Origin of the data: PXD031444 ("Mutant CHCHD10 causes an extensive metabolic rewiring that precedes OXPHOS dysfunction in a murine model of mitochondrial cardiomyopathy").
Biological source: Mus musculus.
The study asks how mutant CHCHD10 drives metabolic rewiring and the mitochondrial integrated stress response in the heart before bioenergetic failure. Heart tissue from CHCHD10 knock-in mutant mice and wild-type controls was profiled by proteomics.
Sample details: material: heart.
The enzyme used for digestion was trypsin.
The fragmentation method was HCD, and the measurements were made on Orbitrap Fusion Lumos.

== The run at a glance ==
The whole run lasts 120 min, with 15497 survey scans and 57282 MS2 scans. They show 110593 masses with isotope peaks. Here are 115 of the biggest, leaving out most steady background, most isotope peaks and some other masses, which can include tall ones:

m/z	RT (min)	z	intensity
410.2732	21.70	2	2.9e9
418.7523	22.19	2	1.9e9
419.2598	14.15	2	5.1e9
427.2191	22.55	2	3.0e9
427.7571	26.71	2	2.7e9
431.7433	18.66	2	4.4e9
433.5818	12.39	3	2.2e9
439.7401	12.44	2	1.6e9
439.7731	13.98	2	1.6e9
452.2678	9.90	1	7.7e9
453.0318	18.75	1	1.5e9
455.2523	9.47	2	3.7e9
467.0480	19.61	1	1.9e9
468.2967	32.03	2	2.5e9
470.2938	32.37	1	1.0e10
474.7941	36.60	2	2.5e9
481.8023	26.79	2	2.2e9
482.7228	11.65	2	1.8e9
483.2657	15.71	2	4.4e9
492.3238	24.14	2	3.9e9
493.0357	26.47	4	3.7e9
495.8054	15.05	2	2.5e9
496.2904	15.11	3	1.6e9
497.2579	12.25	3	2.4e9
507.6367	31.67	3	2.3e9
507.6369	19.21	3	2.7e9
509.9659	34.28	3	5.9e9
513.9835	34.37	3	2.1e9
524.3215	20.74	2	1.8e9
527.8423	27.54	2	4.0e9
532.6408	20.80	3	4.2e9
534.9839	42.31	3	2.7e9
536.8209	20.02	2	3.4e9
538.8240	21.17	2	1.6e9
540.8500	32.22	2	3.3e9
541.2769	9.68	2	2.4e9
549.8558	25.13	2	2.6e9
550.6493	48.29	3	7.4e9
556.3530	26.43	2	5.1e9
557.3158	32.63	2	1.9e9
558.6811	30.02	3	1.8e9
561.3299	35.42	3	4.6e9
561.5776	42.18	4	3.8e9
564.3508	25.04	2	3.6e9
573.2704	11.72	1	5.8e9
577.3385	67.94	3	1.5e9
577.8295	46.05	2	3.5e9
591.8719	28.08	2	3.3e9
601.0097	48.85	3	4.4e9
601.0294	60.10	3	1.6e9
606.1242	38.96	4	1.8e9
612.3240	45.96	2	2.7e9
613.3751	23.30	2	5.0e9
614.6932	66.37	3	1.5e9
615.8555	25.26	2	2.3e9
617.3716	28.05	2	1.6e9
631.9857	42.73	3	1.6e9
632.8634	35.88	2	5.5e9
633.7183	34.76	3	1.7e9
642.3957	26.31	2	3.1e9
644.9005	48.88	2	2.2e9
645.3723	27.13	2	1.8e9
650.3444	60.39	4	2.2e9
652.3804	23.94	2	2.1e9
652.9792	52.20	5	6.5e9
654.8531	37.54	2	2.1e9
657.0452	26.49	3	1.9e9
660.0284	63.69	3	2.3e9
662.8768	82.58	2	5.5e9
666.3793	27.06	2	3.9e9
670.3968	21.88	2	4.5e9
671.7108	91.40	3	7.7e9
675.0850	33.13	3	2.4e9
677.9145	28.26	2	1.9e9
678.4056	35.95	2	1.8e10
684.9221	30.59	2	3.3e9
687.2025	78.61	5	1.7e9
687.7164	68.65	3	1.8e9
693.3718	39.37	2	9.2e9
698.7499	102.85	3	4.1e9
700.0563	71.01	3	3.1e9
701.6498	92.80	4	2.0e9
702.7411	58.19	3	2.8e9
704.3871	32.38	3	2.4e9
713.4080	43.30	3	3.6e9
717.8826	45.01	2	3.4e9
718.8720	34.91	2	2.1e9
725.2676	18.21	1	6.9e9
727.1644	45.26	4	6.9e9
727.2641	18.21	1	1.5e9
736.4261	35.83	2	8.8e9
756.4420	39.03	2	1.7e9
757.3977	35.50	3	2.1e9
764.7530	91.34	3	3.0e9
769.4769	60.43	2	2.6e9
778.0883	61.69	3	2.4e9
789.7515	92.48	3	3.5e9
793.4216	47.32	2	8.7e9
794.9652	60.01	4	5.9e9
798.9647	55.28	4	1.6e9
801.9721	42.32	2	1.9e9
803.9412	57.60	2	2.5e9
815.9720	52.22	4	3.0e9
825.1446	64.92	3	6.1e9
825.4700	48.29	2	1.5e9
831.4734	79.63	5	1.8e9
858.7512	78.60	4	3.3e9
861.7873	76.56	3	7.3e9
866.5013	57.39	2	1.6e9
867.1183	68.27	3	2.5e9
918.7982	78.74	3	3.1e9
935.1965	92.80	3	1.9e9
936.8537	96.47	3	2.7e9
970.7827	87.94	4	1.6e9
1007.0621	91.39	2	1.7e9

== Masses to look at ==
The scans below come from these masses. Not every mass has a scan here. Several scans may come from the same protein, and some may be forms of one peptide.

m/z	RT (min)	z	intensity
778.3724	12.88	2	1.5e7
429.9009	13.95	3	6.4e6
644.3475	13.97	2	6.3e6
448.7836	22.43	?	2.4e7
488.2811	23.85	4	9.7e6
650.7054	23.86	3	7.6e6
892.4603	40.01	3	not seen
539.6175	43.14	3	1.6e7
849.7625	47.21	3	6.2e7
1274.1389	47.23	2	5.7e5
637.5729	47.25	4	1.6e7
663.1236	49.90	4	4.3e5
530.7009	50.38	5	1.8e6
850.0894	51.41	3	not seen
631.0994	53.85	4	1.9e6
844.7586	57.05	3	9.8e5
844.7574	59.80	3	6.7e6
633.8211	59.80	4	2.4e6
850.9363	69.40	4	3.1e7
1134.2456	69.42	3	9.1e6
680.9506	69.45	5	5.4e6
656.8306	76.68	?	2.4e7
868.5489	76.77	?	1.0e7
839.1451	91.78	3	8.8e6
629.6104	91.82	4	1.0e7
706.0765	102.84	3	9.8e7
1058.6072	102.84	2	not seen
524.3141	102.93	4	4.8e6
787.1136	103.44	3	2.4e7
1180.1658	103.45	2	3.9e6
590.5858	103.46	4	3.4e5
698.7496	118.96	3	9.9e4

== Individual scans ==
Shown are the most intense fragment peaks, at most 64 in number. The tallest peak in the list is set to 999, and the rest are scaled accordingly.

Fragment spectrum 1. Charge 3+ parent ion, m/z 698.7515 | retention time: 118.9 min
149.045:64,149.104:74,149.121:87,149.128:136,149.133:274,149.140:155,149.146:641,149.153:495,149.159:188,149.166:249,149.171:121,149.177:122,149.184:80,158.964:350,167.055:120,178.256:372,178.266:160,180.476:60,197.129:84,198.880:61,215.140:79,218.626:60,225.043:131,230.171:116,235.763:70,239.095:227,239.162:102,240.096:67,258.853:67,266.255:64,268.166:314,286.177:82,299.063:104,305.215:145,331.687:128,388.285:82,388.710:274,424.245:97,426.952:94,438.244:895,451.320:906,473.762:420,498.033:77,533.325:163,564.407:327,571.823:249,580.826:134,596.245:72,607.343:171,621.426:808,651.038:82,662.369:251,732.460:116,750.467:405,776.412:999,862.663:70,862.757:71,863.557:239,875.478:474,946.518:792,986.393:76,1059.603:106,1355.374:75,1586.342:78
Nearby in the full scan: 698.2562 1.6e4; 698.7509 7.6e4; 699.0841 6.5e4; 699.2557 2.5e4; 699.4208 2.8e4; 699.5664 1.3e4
Proposed sequence: (+304.21)-EVENVAITALEGLK(+304.21)
Confidence: 0.99
Assignments: y1 = 451.320, y2 = 564.407, y3 = 621.426, y4 = 750.467, y5 = 863.557, b2 = 533.325, b3 = 662.369, b4 = 776.412, b5 = 875.478, b6 = 946.518, b7 = 1059.603, y4-H2O = 732.460, int. AIT-H2O = 268.166, int. AIT = 286.177, whole tag = 305.215

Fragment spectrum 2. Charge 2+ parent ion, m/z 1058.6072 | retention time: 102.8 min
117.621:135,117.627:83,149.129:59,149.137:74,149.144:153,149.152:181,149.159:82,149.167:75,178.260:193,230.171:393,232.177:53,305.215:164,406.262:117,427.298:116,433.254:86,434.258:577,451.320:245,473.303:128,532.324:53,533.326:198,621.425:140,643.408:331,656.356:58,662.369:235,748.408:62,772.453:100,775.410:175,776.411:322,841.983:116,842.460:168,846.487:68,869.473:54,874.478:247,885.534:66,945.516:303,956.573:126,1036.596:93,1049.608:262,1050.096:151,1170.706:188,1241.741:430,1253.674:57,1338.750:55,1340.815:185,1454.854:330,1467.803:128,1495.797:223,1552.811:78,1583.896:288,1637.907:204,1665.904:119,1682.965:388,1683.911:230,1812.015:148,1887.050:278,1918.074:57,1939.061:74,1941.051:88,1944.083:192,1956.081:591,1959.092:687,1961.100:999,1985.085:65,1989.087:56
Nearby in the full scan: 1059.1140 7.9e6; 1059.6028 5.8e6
Compared with scan 1, the neutral mass is about 21.97 Da heavier. Recurring here: scan 1's b2, b3, b4, y1 and y3. Shifted by that mass: that scan's y5 to 885.534.
Proposed sequence: (+304.21)-EVENVAITALEGLK(+304.21), carrying a sodium ion in place of a proton (+21.982 Da) at an undetermined site
Confidence: 0.90
Assignments: y1 = 451.320, y3 = 621.425, y4 = 772.453, y5 = 885.534, y6 = 956.573, y8 = 1170.706, y9 = 1241.741, y10 = 1340.815, y11 = 1454.854, y12 = 1583.896, y13 = 1682.965, y13++ = 841.983, b1 = 434.258, b2 = 533.326, b3 = 662.369, b4 = 776.411, b11 = 1495.797, b12 = 1552.811, b13 = 1665.904, a1 = 406.262, a11 = 1467.803, a13 = 1637.907, p-H2O++ = 1049.608, p-NH3++ = 1050.096, whole tag = 305.215

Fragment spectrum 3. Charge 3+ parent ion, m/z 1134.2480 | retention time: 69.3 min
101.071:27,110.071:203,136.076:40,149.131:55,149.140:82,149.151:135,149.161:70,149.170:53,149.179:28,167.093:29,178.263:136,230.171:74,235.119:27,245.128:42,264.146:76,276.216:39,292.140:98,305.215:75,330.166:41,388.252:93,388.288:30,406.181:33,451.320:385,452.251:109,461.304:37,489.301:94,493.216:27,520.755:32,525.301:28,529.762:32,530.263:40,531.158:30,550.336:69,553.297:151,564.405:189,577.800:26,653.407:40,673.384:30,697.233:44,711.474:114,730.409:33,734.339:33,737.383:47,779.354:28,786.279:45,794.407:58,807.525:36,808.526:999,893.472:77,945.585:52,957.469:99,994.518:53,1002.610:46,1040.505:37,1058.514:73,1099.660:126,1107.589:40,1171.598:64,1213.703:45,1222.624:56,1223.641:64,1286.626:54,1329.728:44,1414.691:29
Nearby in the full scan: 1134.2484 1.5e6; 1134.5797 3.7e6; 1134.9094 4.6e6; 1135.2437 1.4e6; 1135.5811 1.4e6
Proposed sequence: (+304.21)-M(+15.99)TPSGYTLDQC(+57.02)IQTGVDNPGHPFIK(+304.21)
Confidence: 0.99
Assignments: y1 = 451.320, y2 = 564.405, y3 = 711.474, y4 = 808.526, y5 = 945.585, y6 = 1002.610, y7 = 1099.660, y7++ = 550.336, y8 = 1213.703, y19++ = 1222.624, b1 = 452.251, b2 = 553.297, b4 = 737.383, b5 = 794.407, b6 = 957.469, b7 = 1058.514, b8 = 1171.598, b9 = 1286.626, b10 = 1414.691, b2-CH4SO = 489.301, b4-CH4SO = 673.384, b5-CH4SO = 730.409, b6-CH4SO = 893.472, b7-CH4SO = 994.518, b7-H2O = 1040.505, a2 = 525.301, int. HP = 235.119, int. PF = 245.128, int. PGH = 292.140, int. TLD = 330.166, int. NPGH = 406.181, Q immonium = 101.071, H immonium = 110.071, Y immonium = 136.076, whole tag = 305.215

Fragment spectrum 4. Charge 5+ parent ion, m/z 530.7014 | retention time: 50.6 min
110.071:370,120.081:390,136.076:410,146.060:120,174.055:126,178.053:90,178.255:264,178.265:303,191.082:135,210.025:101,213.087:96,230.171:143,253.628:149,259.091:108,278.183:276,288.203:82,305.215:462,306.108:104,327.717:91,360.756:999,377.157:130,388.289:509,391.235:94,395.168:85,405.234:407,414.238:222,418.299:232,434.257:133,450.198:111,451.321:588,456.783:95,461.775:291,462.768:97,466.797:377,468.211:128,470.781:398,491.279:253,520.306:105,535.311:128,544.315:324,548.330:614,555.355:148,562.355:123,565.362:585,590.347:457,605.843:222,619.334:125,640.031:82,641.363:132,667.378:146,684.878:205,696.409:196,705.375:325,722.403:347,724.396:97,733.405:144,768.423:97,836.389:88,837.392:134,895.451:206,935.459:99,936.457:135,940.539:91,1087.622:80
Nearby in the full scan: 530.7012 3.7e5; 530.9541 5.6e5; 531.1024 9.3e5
Proposed sequence: EQHK(+304.21)LFPPSADYPDLRK(+304.21)
Confidence: 0.99
Assignments: y1 = 451.321, y3++ = 360.756, y5++ = 466.797, y6++ = 548.330, y7++ = 605.843, y10++ = 733.405, b3 = 395.168, b4++ = 414.238, b5++ = 470.781, b6 = 1087.622, b6++ = 544.315, b8++ = 641.363, b9++ = 684.878, y10-H2O++ = 724.396, b3-H2O = 377.157, b4-H2O++ = 405.234, b5-H2O++ = 461.775, b6-H2O++ = 535.311, int. PD = 213.087, int. PPSAD = 468.211, H immonium = 110.071, F immonium = 120.081, Y immonium = 136.076, whole tag = 305.215

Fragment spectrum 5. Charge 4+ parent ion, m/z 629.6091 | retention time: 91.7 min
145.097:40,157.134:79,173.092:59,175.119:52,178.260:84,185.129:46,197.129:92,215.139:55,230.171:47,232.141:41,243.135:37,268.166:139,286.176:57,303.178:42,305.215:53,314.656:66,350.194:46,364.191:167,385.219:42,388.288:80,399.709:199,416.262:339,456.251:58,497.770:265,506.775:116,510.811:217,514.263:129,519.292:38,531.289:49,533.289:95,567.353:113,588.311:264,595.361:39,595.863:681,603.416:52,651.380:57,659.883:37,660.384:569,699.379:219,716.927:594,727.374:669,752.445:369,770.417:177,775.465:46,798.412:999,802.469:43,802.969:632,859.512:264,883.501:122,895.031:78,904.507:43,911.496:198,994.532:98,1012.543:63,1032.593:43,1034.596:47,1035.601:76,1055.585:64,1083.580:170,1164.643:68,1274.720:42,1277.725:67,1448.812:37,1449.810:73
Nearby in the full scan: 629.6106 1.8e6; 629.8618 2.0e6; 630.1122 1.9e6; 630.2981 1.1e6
Proposed sequence: REVENVAITALEGLK(+304.21)GDLAGR
Confidence: 0.99
Assignments: y1 = 175.119, y2 = 232.141, y3 = 303.178, y4 = 416.262, y5 = 531.289, y6 = 588.311, y7++ = 510.811, y8++ = 567.353, y9++ = 595.863, y10++ = 660.384, y11++ = 716.927, y12++ = 752.445, y13++ = 802.969, y14++ = 859.512, y15++ = 895.031, b3 = 385.219, b4 = 514.263, b5++ = 314.656, b6 = 727.374, b6++ = 364.191, b7 = 798.412, b7++ = 399.709, b8 = 911.496, b8++ = 456.251, b9 = 1012.543, b9++ = 506.775, b10 = 1083.580, y10-H2O++ = 651.380, b9-H2O = 994.532, b9-H2O++ = 497.770, b10-H2O++ = 533.289, a6 = 699.379, a7 = 770.417, a8 = 883.501, a10 = 1055.585, int. TA-CO = 145.097, int. AI-CO = 157.134, int. TA = 173.092, int. AI = 185.129, int. IT-H2O = 197.129, int. IT = 215.139, int. LE = 243.135, int. AIT-H2O = 268.166, int. AIT = 286.176, int. GLK(+304.21) = 603.416, whole tag = 305.215

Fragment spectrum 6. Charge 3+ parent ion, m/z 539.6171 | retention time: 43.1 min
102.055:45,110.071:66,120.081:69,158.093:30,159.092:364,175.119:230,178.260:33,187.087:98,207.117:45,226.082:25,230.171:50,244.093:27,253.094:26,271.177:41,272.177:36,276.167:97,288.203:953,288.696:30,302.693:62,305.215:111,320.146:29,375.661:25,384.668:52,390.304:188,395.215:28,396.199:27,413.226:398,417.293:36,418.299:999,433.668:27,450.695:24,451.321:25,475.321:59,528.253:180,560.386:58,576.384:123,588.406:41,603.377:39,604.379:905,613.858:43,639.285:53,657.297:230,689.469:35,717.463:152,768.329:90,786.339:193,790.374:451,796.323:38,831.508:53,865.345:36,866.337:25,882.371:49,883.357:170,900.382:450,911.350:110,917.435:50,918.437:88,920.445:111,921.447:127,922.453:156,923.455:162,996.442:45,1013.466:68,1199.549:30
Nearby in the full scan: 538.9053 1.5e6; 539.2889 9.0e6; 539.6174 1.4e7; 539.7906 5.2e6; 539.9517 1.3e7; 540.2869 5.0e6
Proposed sequence: (+304.21)-IWINEEDHTR
Confidence: 0.99
Assignments: y1 = 175.119, y2 = 276.167, y3 = 413.226, y3++ = 207.117, y4 = 528.253, y5 = 657.297, y6 = 786.339, y7 = 900.382, y7++ = 450.695, y8 = 1013.466, y9 = 1199.549, b1 = 418.299, b2 = 604.379, b3 = 717.463, b4 = 831.508, y1-NH3 = 158.093, y3-H2O = 395.215, y3-NH3 = 396.199, y5-H2O = 639.285, y5-H2O++ = 320.146, y6-H2O = 768.329, y6-H2O++ = 384.668, y7-H2O = 882.371, y7-NH3 = 883.357, y8-NH3 = 996.442, a1 = 390.304, a2 = 576.384, a3 = 689.469, int. NE-H2O = 226.082, int. NE = 244.093, int. DH = 253.094, E immonium = 102.055, H immonium = 110.071, W immonium = 159.092, whole tag = 305.215

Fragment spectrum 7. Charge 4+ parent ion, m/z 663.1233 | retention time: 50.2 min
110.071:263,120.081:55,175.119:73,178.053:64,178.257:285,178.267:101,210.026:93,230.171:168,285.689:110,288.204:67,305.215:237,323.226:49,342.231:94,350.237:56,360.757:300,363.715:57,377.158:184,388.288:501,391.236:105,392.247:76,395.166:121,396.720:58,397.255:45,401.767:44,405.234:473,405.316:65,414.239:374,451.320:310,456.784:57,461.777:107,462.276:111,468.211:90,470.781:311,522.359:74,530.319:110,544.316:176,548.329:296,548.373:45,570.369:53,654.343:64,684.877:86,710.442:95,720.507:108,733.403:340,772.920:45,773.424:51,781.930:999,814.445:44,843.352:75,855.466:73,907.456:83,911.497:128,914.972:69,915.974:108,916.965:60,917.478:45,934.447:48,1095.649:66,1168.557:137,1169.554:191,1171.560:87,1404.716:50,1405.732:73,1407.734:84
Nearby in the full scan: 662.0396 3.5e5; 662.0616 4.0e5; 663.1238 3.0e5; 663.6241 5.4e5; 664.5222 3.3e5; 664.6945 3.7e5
The same neutral mass as scan 4, at another charge and at about the same time. Shared peaks include that scan's b3, b4++, b5++, b6++, y1, y3++, y6++ and y10++.
Proposed sequence: EQHK(+304.21)LFPPSADYPDLRK(+304.21)
Confidence: 0.99
Assignments: y1 = 451.320, y3 = 720.507, y3++ = 360.757, y6 = 1095.649, y6++ = 548.329, y10++ = 733.403, y11++ = 781.930, y12++ = 855.466, b3 = 395.166, b4++ = 414.239, b5++ = 470.781, b6++ = 544.316, y11-H2O++ = 772.920, y11-NH3++ = 773.424, b3-H2O = 377.158, b4-H2O++ = 405.234, b5-H2O++ = 461.777, int. PPSAD = 468.211, int. HK(+304.21) = 570.369, H immonium = 110.071, F immonium = 120.081, whole tag = 305.215, b5-H2O++ M+1 = 462.276

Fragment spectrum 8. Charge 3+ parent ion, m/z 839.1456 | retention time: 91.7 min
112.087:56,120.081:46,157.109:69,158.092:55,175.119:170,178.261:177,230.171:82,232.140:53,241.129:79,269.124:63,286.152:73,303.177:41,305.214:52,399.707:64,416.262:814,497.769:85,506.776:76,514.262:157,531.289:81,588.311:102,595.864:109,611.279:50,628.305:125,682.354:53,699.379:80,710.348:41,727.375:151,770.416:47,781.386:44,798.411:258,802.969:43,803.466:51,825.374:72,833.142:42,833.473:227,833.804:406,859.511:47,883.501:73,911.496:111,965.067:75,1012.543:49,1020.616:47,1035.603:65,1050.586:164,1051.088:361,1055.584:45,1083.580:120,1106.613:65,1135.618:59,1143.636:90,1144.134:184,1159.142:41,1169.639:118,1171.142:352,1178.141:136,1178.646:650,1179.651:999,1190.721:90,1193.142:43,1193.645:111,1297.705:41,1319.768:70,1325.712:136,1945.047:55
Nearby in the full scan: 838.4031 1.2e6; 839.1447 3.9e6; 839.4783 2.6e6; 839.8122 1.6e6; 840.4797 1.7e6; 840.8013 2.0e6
Same neutral mass as scan 5, at another charge and at about the same time. The peaks in common include scan 5's y2, y3, y4, y5, y6, y9++, y13++ and y14++.
Proposed sequence: REVENVAITALEGLK(+304.21)GDLAGR
Confidence: 0.99
Assignments: y1 = 175.119, y2 = 232.140, y3 = 303.177, y4 = 416.262, y5 = 531.289, y6 = 588.311, y7 = 1020.616, y9 = 1190.721, y9++ = 595.864, y10 = 1319.768, y13++ = 802.969, y14++ = 859.511, b2 = 286.152, b4 = 514.262, b5 = 628.305, b6 = 727.375, b7 = 798.411, b7++ = 399.707, b8 = 911.496, b9 = 1012.543, b9++ = 506.776, b10 = 1083.580, b12 = 1325.712, b17++ = 1050.586, y1-H2O = 157.109, y1-NH3 = 158.092, b2-NH3 = 269.124, b5-NH3 = 611.279, b6-NH3 = 710.348, b7-NH3 = 781.386, b9-H2O++ = 497.769, b11-H2O = 1178.646, a6 = 699.379, a7 = 770.416, a8 = 883.501, a10 = 1055.584, a12 = 1297.705, p-H2O+++ = 833.142, p-NH3+++ = 833.473, R-NH3 immonium = 112.087, whole tag = 305.214, y13++ M+1 = 803.466, p-NH3+++ M+1 = 833.804, b17++ M+1 = 1051.088

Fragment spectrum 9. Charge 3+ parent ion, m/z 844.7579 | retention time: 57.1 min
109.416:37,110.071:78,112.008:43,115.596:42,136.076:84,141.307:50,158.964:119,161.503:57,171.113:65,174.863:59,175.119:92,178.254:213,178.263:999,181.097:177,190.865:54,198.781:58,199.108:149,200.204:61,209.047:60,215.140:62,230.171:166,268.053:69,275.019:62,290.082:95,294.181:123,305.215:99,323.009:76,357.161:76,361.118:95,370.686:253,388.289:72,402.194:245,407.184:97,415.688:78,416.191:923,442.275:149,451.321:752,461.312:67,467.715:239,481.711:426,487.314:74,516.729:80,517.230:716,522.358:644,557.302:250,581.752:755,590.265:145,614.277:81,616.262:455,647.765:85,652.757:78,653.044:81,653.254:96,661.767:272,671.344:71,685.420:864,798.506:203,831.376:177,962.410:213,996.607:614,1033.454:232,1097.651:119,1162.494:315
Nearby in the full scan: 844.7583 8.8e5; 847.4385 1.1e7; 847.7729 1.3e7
Proposed sequence: (+304.21)-HN(+0.98)NC(+57.02)MAEC(+57.02)LTPTIYAK(+304.21)
Confidence: 0.95
Assignments: y1 = 451.321, y2 = 522.358, y3 = 685.420, y4 = 798.506, y6 = 996.607, y7 = 1097.651, b1 = 442.275, b2 = 557.302, b3 = 671.344, b4 = 831.376, b4++ = 416.191, b5 = 962.410, b5++ = 481.711, b6 = 1033.454, b6++ = 517.230, b7 = 1162.494, b7++ = 581.752, b8++ = 661.767, b4-H2O++ = 407.184, b8-H2O++ = 652.757, b8-NH3++ = 653.254, int. TP-CO = 171.113, int. TP-H2O = 181.097, int. TP = 199.108, int. LT = 215.140, int. EC(+57.02) = 290.082, int. AEC(+57.02) = 361.118, H immonium = 110.071, Y immonium = 136.076, whole tag = 305.215

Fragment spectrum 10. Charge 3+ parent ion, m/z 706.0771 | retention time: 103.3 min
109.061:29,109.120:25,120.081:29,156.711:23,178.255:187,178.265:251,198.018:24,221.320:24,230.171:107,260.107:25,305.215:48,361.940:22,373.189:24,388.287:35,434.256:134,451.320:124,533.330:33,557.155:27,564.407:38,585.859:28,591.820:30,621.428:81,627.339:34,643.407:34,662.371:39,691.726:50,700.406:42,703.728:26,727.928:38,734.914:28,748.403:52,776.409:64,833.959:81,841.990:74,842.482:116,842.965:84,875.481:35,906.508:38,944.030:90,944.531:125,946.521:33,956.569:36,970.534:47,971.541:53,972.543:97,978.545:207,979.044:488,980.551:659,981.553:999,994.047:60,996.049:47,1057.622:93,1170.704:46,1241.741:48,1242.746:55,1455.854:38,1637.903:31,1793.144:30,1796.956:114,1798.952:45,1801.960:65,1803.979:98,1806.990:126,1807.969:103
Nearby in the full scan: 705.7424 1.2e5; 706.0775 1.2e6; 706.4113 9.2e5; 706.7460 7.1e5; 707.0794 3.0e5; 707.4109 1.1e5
Same neutral mass as scan 2, in a different charge state and at about the same time. The peaks in common include that scan's b3, b4, y1, y3, y6, y8, y9 and y13++.
Proposed sequence: (+304.21)-EVENVAITALEGLK(+304.21) + a sodium ion in place of a proton (+21.982 Da) (site open)
Confidence: 0.90
Assignments: y1 = 451.320, y2 = 564.407, y3 = 621.428, y6 = 956.569, y7 = 1057.622, y8 = 1170.704, y8++ = 585.859, y9 = 1241.741, y11++ = 727.928, y13++ = 841.990, b1 = 434.256, b2 = 533.330, b3 = 662.371, b4 = 776.409, b5 = 875.481, b6 = 946.521, p-NH3+++ = 700.406, whole tag = 305.215, y9 M+1 = 1242.746

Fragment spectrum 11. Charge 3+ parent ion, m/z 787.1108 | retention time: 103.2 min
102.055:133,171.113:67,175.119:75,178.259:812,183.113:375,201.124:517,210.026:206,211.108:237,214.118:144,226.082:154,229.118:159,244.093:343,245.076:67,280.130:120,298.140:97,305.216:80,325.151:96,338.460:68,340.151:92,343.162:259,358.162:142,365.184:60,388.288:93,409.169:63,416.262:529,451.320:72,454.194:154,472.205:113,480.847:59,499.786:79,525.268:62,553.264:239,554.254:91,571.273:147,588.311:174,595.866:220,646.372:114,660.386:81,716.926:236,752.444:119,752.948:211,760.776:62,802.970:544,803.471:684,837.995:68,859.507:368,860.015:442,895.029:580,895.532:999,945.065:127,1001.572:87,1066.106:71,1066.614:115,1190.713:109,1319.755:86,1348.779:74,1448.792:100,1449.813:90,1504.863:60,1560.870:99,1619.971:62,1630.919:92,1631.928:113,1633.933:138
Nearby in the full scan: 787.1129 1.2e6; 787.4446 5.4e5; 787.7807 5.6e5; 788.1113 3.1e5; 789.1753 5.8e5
Compared with scan 5, this peptide measures about 156.10 Da lighter. The peaks in common include that scan's y6, y9++, y10++, y11++, y12++, y13++, y14++ and y15++. Moved by the same mass: that scan's b3 to 229.118 (b2 here), b4 to 358.162 (b3 here), b6 to 571.273 (b5 here).
Proposed sequence: EVENVAITALEGLK(+304.21)GDLAGR
Confidence: 0.99
Assignments: y1 = 175.119, y4 = 416.262, y6 = 588.311, y9 = 1190.713, y9++ = 595.866, y10 = 1319.755, y10++ = 660.386, y11++ = 716.926, y12++ = 752.444, y13++ = 802.970, y14++ = 859.507, y15++ = 895.029, y18++ = 1066.106, b2 = 229.118, b3 = 358.162, b4 = 472.205, b5 = 571.273, b2-H2O = 211.108, b3-H2O = 340.151, b4-H2O = 454.194, b5-H2O = 553.264, a1 = 102.055, a2 = 201.124, int. VA = 171.113, int. NV = 214.118, int. EN-H2O = 226.082, int. EN = 244.093, int. VEN-H2O = 325.151, int. VEN = 343.162, whole tag = 305.216, y12++ M+1 = 752.948, y13++ M+1 = 803.471, y14++ M+1 = 860.015, y15++ M+1 = 895.532, y18++ M+1 = 1066.614

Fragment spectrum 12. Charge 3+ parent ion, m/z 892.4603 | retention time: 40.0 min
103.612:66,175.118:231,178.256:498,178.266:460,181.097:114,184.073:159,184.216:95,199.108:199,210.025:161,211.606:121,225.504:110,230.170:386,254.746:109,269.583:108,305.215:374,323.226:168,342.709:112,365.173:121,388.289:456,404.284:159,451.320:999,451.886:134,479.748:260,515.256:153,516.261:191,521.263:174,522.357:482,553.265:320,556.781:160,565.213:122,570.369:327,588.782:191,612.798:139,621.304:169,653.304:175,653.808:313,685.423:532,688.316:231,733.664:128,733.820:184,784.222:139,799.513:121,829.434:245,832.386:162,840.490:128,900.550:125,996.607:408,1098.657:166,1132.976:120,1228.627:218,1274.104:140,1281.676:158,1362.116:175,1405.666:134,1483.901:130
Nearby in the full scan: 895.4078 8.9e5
Against scan 9, this peptide measures about 143.11 Da heavier. Shared peaks include that scan's y1, y2, y3 and y6. Shifted by that mass, divided by the ion's charge: scan 9's b5++ to 553.265 (b6++ here), b6++ to 588.782 (b7++ here), b7++ to 653.304 (b8++ here).
Proposed sequence: (+304.21)-KHNNC(+57.02)M(+15.99)AEC(+57.02)LTPTIYAK(+304.21)
Confidence: 0.60
Not ruled out: K(+304.21)HNNC(+57.02)M(+15.99)AEC(+57.02)LTPTIYAK(+304.21) (confidence 0.40)
Assignments, assuming the first: y1 = 451.320, y2 = 522.357, y3 = 685.423, y6 = 996.607, b2 = 570.369, b3++ = 342.709, b5++ = 479.748, b6++ = 553.265, b7++ = 588.782, b8++ = 653.304, whole tag = 305.215

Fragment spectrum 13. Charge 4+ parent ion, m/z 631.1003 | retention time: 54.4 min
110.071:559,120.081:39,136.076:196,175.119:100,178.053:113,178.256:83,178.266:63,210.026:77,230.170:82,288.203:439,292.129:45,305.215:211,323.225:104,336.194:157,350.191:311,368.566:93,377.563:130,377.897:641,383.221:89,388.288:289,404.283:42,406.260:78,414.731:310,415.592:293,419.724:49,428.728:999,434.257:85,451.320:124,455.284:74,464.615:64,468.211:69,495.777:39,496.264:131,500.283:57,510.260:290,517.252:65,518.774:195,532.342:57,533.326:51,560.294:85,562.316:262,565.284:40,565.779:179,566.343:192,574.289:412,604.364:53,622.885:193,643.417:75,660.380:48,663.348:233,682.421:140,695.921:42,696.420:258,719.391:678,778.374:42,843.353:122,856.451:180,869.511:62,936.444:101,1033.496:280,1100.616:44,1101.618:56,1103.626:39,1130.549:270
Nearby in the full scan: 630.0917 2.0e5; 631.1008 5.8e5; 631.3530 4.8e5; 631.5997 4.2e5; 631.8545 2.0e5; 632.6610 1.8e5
Proposed sequence: (+304.21)-EQHK(+304.21)LFPPSADYPDLR
Confidence: 0.99
Assignments: y1 = 175.119, y2 = 288.203, y4 = 500.283, y5 = 663.348, y6 = 778.374, y8 = 936.444, y9 = 1033.496, y9++ = 517.252, y10 = 1130.549, y10++ = 565.779, b1 = 434.257, b2 = 562.316, b3++ = 350.191, b4++ = 566.343, b4+++ = 377.897, b5++ = 622.885, b5+++ = 415.592, b6++ = 696.420, b6+++ = 464.615, a1 = 406.260, int. PPSAD = 468.211, H immonium = 110.071, F immonium = 120.081, Y immonium = 136.076, whole tag = 305.215

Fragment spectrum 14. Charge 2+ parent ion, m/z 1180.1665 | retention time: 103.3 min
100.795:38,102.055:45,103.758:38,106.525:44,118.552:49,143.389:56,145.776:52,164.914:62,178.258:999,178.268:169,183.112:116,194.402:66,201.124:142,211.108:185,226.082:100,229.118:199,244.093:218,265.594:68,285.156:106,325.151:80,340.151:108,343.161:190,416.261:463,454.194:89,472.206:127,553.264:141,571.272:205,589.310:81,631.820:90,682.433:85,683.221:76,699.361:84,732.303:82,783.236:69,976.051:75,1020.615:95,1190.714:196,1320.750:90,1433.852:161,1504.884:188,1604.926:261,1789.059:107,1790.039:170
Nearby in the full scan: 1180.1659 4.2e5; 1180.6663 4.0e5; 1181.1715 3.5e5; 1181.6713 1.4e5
The same neutral mass as scan 11, in a different charge state and at about the same time. Recurring here: that scan's b2, b4, b5, y4 and y9.
Proposed sequence: EVENVAITALEGLK(+304.21)GDLAGR
Confidence: 0.90
Assignments: y4 = 416.261, y7 = 1020.615, y9 = 1190.714, y13 = 1604.926, y15 = 1789.059, b2 = 229.118, b4 = 472.206, b5 = 571.272, b2-H2O = 211.108, b3-H2O = 340.151, b4-H2O = 454.194, b5-H2O = 553.264, a1 = 102.055, a2 = 201.124, int. NVA = 285.156, int. VEN-H2O = 325.151, int. VEN = 343.161

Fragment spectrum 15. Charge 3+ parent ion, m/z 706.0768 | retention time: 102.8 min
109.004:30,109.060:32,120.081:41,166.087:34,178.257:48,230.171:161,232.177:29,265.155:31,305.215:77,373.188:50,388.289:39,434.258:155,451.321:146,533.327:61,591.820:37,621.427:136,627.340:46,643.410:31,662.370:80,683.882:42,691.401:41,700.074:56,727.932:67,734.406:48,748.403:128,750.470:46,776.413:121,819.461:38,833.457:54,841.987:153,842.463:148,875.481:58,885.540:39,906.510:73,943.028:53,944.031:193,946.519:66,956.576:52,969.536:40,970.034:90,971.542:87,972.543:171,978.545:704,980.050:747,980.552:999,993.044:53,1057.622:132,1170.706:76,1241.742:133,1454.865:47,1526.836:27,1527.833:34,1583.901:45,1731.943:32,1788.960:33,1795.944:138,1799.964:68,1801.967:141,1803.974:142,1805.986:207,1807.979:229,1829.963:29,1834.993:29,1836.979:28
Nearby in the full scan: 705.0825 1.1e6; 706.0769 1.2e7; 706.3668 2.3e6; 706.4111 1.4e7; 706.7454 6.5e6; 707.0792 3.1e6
Same precursor as scan 10. The peaks in common include scan 10's y1, y3, y6, y7, y8, y9, y11++ and y13++.
Proposed sequence: (+304.21)-EVENVAITALEGLK(+304.21) with a sodium ion in place of a proton (+21.982 Da); the site is not settled
Confidence: 0.90
Assignments: y1 = 451.321, y3 = 621.427, y5 = 885.540, y6 = 956.576, y7 = 1057.622, y8 = 1170.706, y9 = 1241.742, y11 = 1454.865, y11++ = 727.932, y12 = 1583.901, y13++ = 841.987, b1 = 434.258, b2 = 533.327, b3 = 662.370, b4 = 776.413, b5 = 875.481, b6 = 946.519, p-H2O+++ = 700.074, whole tag = 305.215

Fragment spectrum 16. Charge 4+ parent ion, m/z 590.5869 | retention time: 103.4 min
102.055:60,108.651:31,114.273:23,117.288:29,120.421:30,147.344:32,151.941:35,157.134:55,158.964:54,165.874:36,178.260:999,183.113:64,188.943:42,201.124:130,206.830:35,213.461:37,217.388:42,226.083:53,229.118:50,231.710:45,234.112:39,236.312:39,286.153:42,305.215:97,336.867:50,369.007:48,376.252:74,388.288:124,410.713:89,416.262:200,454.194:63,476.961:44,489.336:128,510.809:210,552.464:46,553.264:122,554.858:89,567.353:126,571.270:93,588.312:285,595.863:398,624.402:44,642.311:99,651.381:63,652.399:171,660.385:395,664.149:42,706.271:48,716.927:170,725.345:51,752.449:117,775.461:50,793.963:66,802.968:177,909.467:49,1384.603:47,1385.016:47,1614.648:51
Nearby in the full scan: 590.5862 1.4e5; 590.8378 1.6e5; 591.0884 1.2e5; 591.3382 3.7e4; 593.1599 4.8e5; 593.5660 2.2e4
The same neutral mass as scan 14, at another charge and at about the same time. Shared peaks include that scan's b2, b5 and y4.
Proposed sequence: EVENVAITALEGLK(+304.21)GDLAGR
Confidence: 0.99
Assignments: y4 = 416.262, y6 = 588.312, y7++ = 510.809, y8++ = 567.353, y9++ = 595.863, y10++ = 660.385, y11++ = 716.927, y12++ = 752.449, y13++ = 802.968, b2 = 229.118, b5 = 571.270, b6 = 642.311, y3-NH3 = 286.153, y10-H2O++ = 651.381, y13-H2O++ = 793.963, b4-H2O = 454.194, b5-H2O = 553.264, b9-H2O = 909.467, a1 = 102.055, a2 = 201.124, whole tag = 305.215

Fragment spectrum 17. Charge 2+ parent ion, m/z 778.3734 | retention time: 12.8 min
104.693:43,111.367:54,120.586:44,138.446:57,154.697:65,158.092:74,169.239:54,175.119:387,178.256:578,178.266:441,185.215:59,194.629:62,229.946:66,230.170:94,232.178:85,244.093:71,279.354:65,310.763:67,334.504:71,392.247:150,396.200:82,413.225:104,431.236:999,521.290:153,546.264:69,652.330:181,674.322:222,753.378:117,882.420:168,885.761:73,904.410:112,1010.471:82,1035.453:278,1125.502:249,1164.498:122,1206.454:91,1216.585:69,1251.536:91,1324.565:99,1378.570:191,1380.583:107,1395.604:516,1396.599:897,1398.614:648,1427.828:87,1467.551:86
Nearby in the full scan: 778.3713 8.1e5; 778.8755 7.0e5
Proposed sequence: (+304.21)-SEMTEQDQQR
Confidence: 0.99
Assignments: y1 = 175.119, y3 = 431.236, y4 = 546.264, y5 = 674.322, y7 = 904.410, y8 = 1035.453, y9 = 1164.498, b1 = 392.247, b2 = 521.290, b3 = 652.330, b4 = 753.378, b5 = 882.420, b6 = 1010.471, b7 = 1125.502, y1-NH3 = 158.092, y3-H2O = 413.225

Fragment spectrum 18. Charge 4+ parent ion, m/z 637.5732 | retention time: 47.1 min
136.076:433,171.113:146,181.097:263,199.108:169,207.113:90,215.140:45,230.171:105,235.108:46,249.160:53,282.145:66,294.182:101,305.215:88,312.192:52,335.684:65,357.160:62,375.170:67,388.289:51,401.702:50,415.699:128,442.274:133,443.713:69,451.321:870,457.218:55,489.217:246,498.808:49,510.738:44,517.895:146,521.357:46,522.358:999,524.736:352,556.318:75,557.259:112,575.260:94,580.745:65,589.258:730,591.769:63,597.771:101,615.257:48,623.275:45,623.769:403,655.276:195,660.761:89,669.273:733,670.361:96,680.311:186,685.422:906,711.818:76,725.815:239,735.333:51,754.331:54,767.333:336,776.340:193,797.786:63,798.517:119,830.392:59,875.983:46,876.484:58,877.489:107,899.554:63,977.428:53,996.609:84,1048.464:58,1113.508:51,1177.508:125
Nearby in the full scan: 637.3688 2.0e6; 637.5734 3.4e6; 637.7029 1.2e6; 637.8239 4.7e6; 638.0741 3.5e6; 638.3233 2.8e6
Compared with scan 9, the neutral mass is about 15.01 Da heavier. Recurring here: that scan's b1, y1, y2, y3 and y6. Shifted by that mass, divided by the ion's charge: that scan's b5 to 977.428, b5++ to 489.217, b6 to 1048.464, b6++ to 524.736, b7 to 1177.508.
Proposed sequence: (+304.21)-HNNC(+57.02)M(+15.99)AEC(+57.02)LTPTIYAK(+304.21)
Confidence: 0.99
Assignments: y1 = 451.321, y2 = 522.358, y3 = 685.422, y5 = 899.554, y6 = 996.609, y6++ = 498.808, b1 = 442.274, b2 = 556.318, b3 = 670.361, b3++ = 335.684, b4 = 830.392, b4++ = 415.699, b5 = 977.428, b5++ = 489.217, b6 = 1048.464, b6++ = 524.736, b7 = 1177.508, b7++ = 589.258, b8++ = 669.273, b9++ = 725.815, b10++ = 776.340, b7-CH4SO = 1113.508, b7-NH3++ = 580.745, b8-NH3++ = 660.761, b10-H2O++ = 767.333, int. TP-CO = 171.113, int. TP-H2O = 181.097, int. TP = 199.108, int. YA-CO = 207.113, int. LT = 215.140, int. YA = 235.108, int. LTP-H2O = 294.182, int. LTP = 312.192, int. C(+57.02)LT-H2O = 357.160, int. C(+57.02)LT = 375.170, Y immonium = 136.076, whole tag = 305.215

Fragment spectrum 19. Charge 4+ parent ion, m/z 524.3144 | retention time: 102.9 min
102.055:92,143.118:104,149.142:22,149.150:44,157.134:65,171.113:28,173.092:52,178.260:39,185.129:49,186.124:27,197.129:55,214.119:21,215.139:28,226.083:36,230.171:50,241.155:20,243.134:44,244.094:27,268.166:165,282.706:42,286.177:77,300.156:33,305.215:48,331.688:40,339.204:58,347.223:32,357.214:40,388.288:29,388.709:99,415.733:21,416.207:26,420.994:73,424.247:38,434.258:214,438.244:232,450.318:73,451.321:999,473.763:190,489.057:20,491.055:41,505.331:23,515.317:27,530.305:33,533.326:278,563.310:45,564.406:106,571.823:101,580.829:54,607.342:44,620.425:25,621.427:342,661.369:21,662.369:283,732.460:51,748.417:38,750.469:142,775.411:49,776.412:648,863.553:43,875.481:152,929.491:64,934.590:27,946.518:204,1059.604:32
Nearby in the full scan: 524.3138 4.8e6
The same neutral mass as scan 1, at another charge, but 16 min earlier. The peaks in common include scan 1's b5, b6, b7, y1, y2, y3, y4 and y5.
Proposed sequence: (+304.21)-EVENVAITALEGLK(+304.21)
Confidence: 0.99
Assignments: y1 = 451.321, y2 = 564.406, y2++ = 282.706, y3 = 621.427, y4 = 750.469, y5 = 863.553, y6 = 934.590, b1 = 434.258, b2 = 533.326, b3 = 662.369, b4 = 776.412, b5 = 875.481, b6 = 946.518, b7 = 1059.604, y4-H2O = 732.460, b2-H2O = 515.317, b6-NH3 = 929.491, a2 = 505.331, a4 = 748.417, int. VA-CO = 143.118, int. AI-CO = 157.134, int. VA = 171.113, int. TA = 173.092, int. AI = 185.129, int. NV-CO = 186.124, int. IT-H2O = 197.129, int. NV = 214.119, int. IT = 215.139, int. EN-H2O = 226.083, int. LE = 243.134, int. EN = 244.094, int. AIT-H2O = 268.166, int. AIT = 286.177, int. LEG = 300.156, int. AITA = 357.214, E immonium = 102.055, whole tag = 305.215

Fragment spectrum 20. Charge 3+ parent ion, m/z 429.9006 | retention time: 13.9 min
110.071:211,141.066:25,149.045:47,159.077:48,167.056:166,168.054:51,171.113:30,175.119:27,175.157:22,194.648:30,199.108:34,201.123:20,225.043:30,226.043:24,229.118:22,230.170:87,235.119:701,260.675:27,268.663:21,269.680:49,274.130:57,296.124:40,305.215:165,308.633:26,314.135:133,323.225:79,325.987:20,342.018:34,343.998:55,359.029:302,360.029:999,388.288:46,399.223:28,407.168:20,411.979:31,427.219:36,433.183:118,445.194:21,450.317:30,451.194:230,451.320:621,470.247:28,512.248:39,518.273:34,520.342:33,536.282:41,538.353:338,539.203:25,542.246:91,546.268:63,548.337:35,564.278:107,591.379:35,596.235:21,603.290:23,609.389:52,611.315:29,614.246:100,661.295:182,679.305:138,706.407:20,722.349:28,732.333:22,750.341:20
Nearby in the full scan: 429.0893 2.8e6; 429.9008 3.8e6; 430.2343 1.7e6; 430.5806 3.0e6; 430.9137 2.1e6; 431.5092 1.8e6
Proposed sequence: HPTDLDASK(+304.21)
Confidence: 0.99
Assignments: y1 = 451.320, y2 = 538.353, y2++ = 269.680, y3 = 609.389, b2 = 235.119, b4 = 451.194, b5 = 564.278, b6 = 679.305, b7 = 750.341, y2-H2O = 520.342, y2-H2O++ = 260.675, y3-H2O = 591.379, y4-H2O = 706.407, b4-H2O = 433.183, b5-H2O = 546.268, b6-H2O = 661.295, b7-H2O = 732.333, a5 = 536.282, a7 = 722.349, int. AS-H2O = 141.066, int. AS = 159.077, int. PT-CO = 171.113, int. PT = 199.108, int. DL-CO = 201.123, int. DL = 229.118, int. PTD-H2O = 296.124, int. PTD = 314.135, int. PTDL = 427.219, int. TDLD = 445.194, int. PTDLD = 542.246, H immonium = 110.071, whole tag = 305.215

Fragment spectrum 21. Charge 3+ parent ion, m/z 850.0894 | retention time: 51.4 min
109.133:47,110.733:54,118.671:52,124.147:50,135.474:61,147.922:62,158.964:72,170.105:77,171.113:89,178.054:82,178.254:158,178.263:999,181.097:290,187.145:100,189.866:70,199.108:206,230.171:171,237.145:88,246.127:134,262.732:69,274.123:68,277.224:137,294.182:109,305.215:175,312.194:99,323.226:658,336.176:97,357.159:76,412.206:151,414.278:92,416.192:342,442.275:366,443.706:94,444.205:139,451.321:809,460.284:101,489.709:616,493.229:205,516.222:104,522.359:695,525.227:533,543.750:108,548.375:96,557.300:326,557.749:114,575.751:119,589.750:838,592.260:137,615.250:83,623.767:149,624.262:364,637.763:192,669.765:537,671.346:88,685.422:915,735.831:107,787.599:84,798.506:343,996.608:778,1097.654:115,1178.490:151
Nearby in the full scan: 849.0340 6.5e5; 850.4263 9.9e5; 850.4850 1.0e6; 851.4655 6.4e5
Compared with scan 18, this peptide measures about 0.98 Da heavier. Recurring here: scan 18's b1, y1, y2, y3 and y6. Shifted by that mass, divided by the ion's charge: scan 18's b2 to 557.300, b3 to 671.346, b3++ to 336.176, b4++ to 416.192, b5++ to 489.709.
Proposed sequence: (+304.21)-HN(+0.98)NC(+57.02)M(+15.99)AEC(+57.02)LTPTIYAK(+304.21)
Confidence: 0.90
Not ruled out: (+304.21)-HNN(+0.98)C(+57.02)M(+15.99)AEC(+57.02)LTPTIYAK(+304.21) (confidence 0.05)
Assignments, assuming the first: y1 = 451.321, y2 = 522.359, y3 = 685.422, y4 = 798.506, y6 = 996.608, y7 = 1097.654, b1 = 442.275, b2 = 557.300, b3 = 671.346, b3++ = 336.176, b4++ = 416.192, b5++ = 489.709, b6++ = 525.227, b7 = 1178.490, b7++ = 589.750, b8++ = 669.765, b6-H2O++ = 516.222, a1 = 414.278, int. TP-CO = 171.113, int. TP-H2O = 181.097, int. TP = 199.108, int. C(+57.02)L-CO = 246.127, int. C(+57.02)L = 274.123, int. LTP-H2O = 294.182, int. LTP = 312.194, whole tag = 305.215

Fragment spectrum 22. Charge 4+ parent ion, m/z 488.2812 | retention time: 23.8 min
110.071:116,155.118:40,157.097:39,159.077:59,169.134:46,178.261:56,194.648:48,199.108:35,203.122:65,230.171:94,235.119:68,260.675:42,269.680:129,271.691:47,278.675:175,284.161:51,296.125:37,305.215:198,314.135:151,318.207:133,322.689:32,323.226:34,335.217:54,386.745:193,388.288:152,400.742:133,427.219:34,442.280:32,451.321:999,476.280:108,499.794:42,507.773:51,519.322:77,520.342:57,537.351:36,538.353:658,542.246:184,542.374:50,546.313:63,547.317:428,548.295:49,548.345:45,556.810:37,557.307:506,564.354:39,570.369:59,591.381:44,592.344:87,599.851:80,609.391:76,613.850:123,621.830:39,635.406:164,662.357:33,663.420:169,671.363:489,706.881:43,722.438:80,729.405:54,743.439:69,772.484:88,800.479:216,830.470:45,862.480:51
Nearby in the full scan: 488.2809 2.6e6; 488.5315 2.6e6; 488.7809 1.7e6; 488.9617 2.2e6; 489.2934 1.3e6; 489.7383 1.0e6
Against scan 20, this peptide measures about 662.42 Da heavier. Shared peaks include scan 20's y1, y2, y2++ and y3.
Proposed sequence: VMK(+304.21)HPTDLDASK(+304.21)
Confidence: 0.99
Assignments: y1 = 451.321, y2 = 538.353, y2++ = 269.680, y3 = 609.391, b3 = 663.420, b4 = 800.479, b4++ = 400.742, b6++ = 499.794, b7++ = 557.307, b8++ = 613.850, b9++ = 671.363, b10++ = 706.881, y2-H2O = 520.342, y2-H2O++ = 260.675, y3-H2O = 591.381, b9-H2O++ = 662.357, a2 = 203.122, a4 = 772.484, int. AS = 159.077, int. PT = 199.108, int. HP = 235.119, int. PTD-H2O = 296.125, int. PTD = 314.135, int. PTDL = 427.219, int. PTDLD = 542.246, int. K(+304.21)H-CO = 542.374, int. MK(+304.21) = 564.354, int. K(+304.21)H = 570.369, H immonium = 110.071, whole tag = 305.215

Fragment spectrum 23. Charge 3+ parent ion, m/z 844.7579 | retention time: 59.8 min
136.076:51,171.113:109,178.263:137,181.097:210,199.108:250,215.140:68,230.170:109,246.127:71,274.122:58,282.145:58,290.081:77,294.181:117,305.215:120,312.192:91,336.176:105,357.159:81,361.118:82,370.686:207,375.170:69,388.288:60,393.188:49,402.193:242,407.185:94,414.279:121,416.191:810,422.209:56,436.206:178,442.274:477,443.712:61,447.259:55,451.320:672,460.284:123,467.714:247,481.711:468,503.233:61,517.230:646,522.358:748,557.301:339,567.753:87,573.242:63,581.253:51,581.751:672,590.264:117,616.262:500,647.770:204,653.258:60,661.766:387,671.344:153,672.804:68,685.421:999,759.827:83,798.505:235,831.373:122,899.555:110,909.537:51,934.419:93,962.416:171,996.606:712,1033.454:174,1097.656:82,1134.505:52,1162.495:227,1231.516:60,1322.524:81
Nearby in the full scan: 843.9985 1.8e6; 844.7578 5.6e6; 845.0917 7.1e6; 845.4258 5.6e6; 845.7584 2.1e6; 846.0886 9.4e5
The same precursor as scan 9, but 3 min later. Shared peaks include scan 9's b7++, b8++, y1, y2, y3, y4, y6 and y7.
Proposed sequence: (+304.21)-HN(+0.98)NC(+57.02)MAEC(+57.02)LTPTIYAK(+304.21)
Confidence: 0.95
Assignments: y1 = 451.320, y2 = 522.358, y3 = 685.421, y4 = 798.505, y5 = 899.555, y6 = 996.606, y7 = 1097.656, b1 = 442.274, b2 = 557.301, b3 = 671.344, b3++ = 336.176, b4 = 831.373, b4++ = 416.191, b5 = 962.416, b5++ = 481.711, b6 = 1033.454, b6++ = 517.230, b7 = 1162.495, b7++ = 581.751, b8 = 1322.524, b8++ = 661.766, b4-H2O++ = 407.185, b7-NH3++ = 573.242, b8-NH3++ = 653.258, b10-H2O++ = 759.827, a1 = 414.279, a5 = 934.419, a7 = 1134.505, int. TP-CO = 171.113, int. TP-H2O = 181.097, int. TP = 199.108, int. LT = 215.140, int. C(+57.02)L-CO = 246.127, int. C(+57.02)L = 274.122, int. EC(+57.02) = 290.081, int. LTP-H2O = 294.181, int. LTP = 312.192, int. C(+57.02)LT-H2O = 357.159, int. AEC(+57.02) = 361.118, int. C(+57.02)LT = 375.170, Y immonium = 136.076, whole tag = 305.215

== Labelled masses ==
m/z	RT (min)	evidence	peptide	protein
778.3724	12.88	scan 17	(+304.21)-SEMTEQDQQR	Ckmt2
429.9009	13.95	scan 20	HPTDLDASK(+304.21)	Ckmt2
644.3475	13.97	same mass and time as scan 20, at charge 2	HPTDLDASK(+304.21)	Ckmt2
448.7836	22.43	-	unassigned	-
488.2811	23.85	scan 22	VMK(+304.21)HPTDLDASK(+304.21)	Ckmt2
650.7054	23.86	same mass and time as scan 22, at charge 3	VMK(+304.21)HPTDLDASK(+304.21)	Ckmt2
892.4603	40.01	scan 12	(+304.21)-KHNNC(+57.02)M(+15.99)AEC(+57.02)LTPTIYAK(+304.21) (site uncertain)	Ckmt2
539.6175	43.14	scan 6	(+304.21)-IWINEEDHTR	Ckmt2
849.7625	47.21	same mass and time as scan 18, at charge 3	(+304.21)-HNNC(+57.02)M(+15.99)AEC(+57.02)LTPTIYAK(+304.21)	Ckmt2
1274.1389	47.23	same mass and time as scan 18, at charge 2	(+304.21)-HNNC(+57.02)M(+15.99)AEC(+57.02)LTPTIYAK(+304.21)	Ckmt2
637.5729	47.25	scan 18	(+304.21)-HNNC(+57.02)M(+15.99)AEC(+57.02)LTPTIYAK(+304.21)	Ckmt2
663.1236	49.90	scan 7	EQHK(+304.21)LFPPSADYPDLRK(+304.21)	Ckmt2
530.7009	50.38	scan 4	EQHK(+304.21)LFPPSADYPDLRK(+304.21)	Ckmt2
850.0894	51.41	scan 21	(+304.21)-HN(+0.98)NC(+57.02)M(+15.99)AEC(+57.02)LTPTIYAK(+304.21) (site uncertain)	Ckmt2
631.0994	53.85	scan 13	(+304.21)-EQHK(+304.21)LFPPSADYPDLR	Ckmt2
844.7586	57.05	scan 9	(+304.21)-HN(+0.98)NC(+57.02)MAEC(+57.02)LTPTIYAK(+304.21)	Ckmt2
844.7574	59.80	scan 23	(+304.21)-HN(+0.98)NC(+57.02)MAEC(+57.02)LTPTIYAK(+304.21)	Ckmt2
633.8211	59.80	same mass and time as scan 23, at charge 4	(+304.21)-HN(+0.98)NC(+57.02)MAEC(+57.02)LTPTIYAK(+304.21)	Ckmt2
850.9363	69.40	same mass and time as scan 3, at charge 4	(+304.21)-M(+15.99)TPSGYTLDQC(+57.02)IQTGVDNPGHPFIK(+304.21)	Ckmt2
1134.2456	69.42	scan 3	(+304.21)-M(+15.99)TPSGYTLDQC(+57.02)IQTGVDNPGHPFIK(+304.21)	Ckmt2
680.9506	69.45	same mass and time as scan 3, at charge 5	(+304.21)-M(+15.99)TPSGYTLDQC(+57.02)IQTGVDNPGHPFIK(+304.21)	Ckmt2
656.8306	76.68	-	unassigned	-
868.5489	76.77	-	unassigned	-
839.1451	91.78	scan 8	REVENVAITALEGLK(+304.21)GDLAGR	Ckmt2
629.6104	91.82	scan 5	REVENVAITALEGLK(+304.21)GDLAGR	Ckmt2
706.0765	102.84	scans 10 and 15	(+304.21)-EVENVAITALEGLK(+304.21) plus a sodium ion in place of a proton (+21.982 Da), site not determined	Ckmt2
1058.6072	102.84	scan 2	(+304.21)-EVENVAITALEGLK(+304.21) + a sodium ion in place of a proton (+21.982 Da) (site open)	Ckmt2
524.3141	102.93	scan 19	(+304.21)-EVENVAITALEGLK(+304.21)	Ckmt2
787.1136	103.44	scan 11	EVENVAITALEGLK(+304.21)GDLAGR	Ckmt2
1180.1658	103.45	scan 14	EVENVAITALEGLK(+304.21)GDLAGR	Ckmt2
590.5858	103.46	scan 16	EVENVAITALEGLK(+304.21)GDLAGR	Ckmt2
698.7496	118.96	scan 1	(+304.21)-EVENVAITALEGLK(+304.21)	Ckmt2

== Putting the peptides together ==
- Scans 1, 2, 3, 4, 5, 6, 7, 8, 9, 10, 11, 12, 13, 14, 15, 16, 17, 18, 19, 20, 21, 22 and 23: 12 peptides of Creatine kinase S-type, mitochondrial (Ckmt2, Q6P8J7). These scans cover residues 43-75, 80-104, 138-149, 186-206, 211-220 and 261-270 of its 419 residues.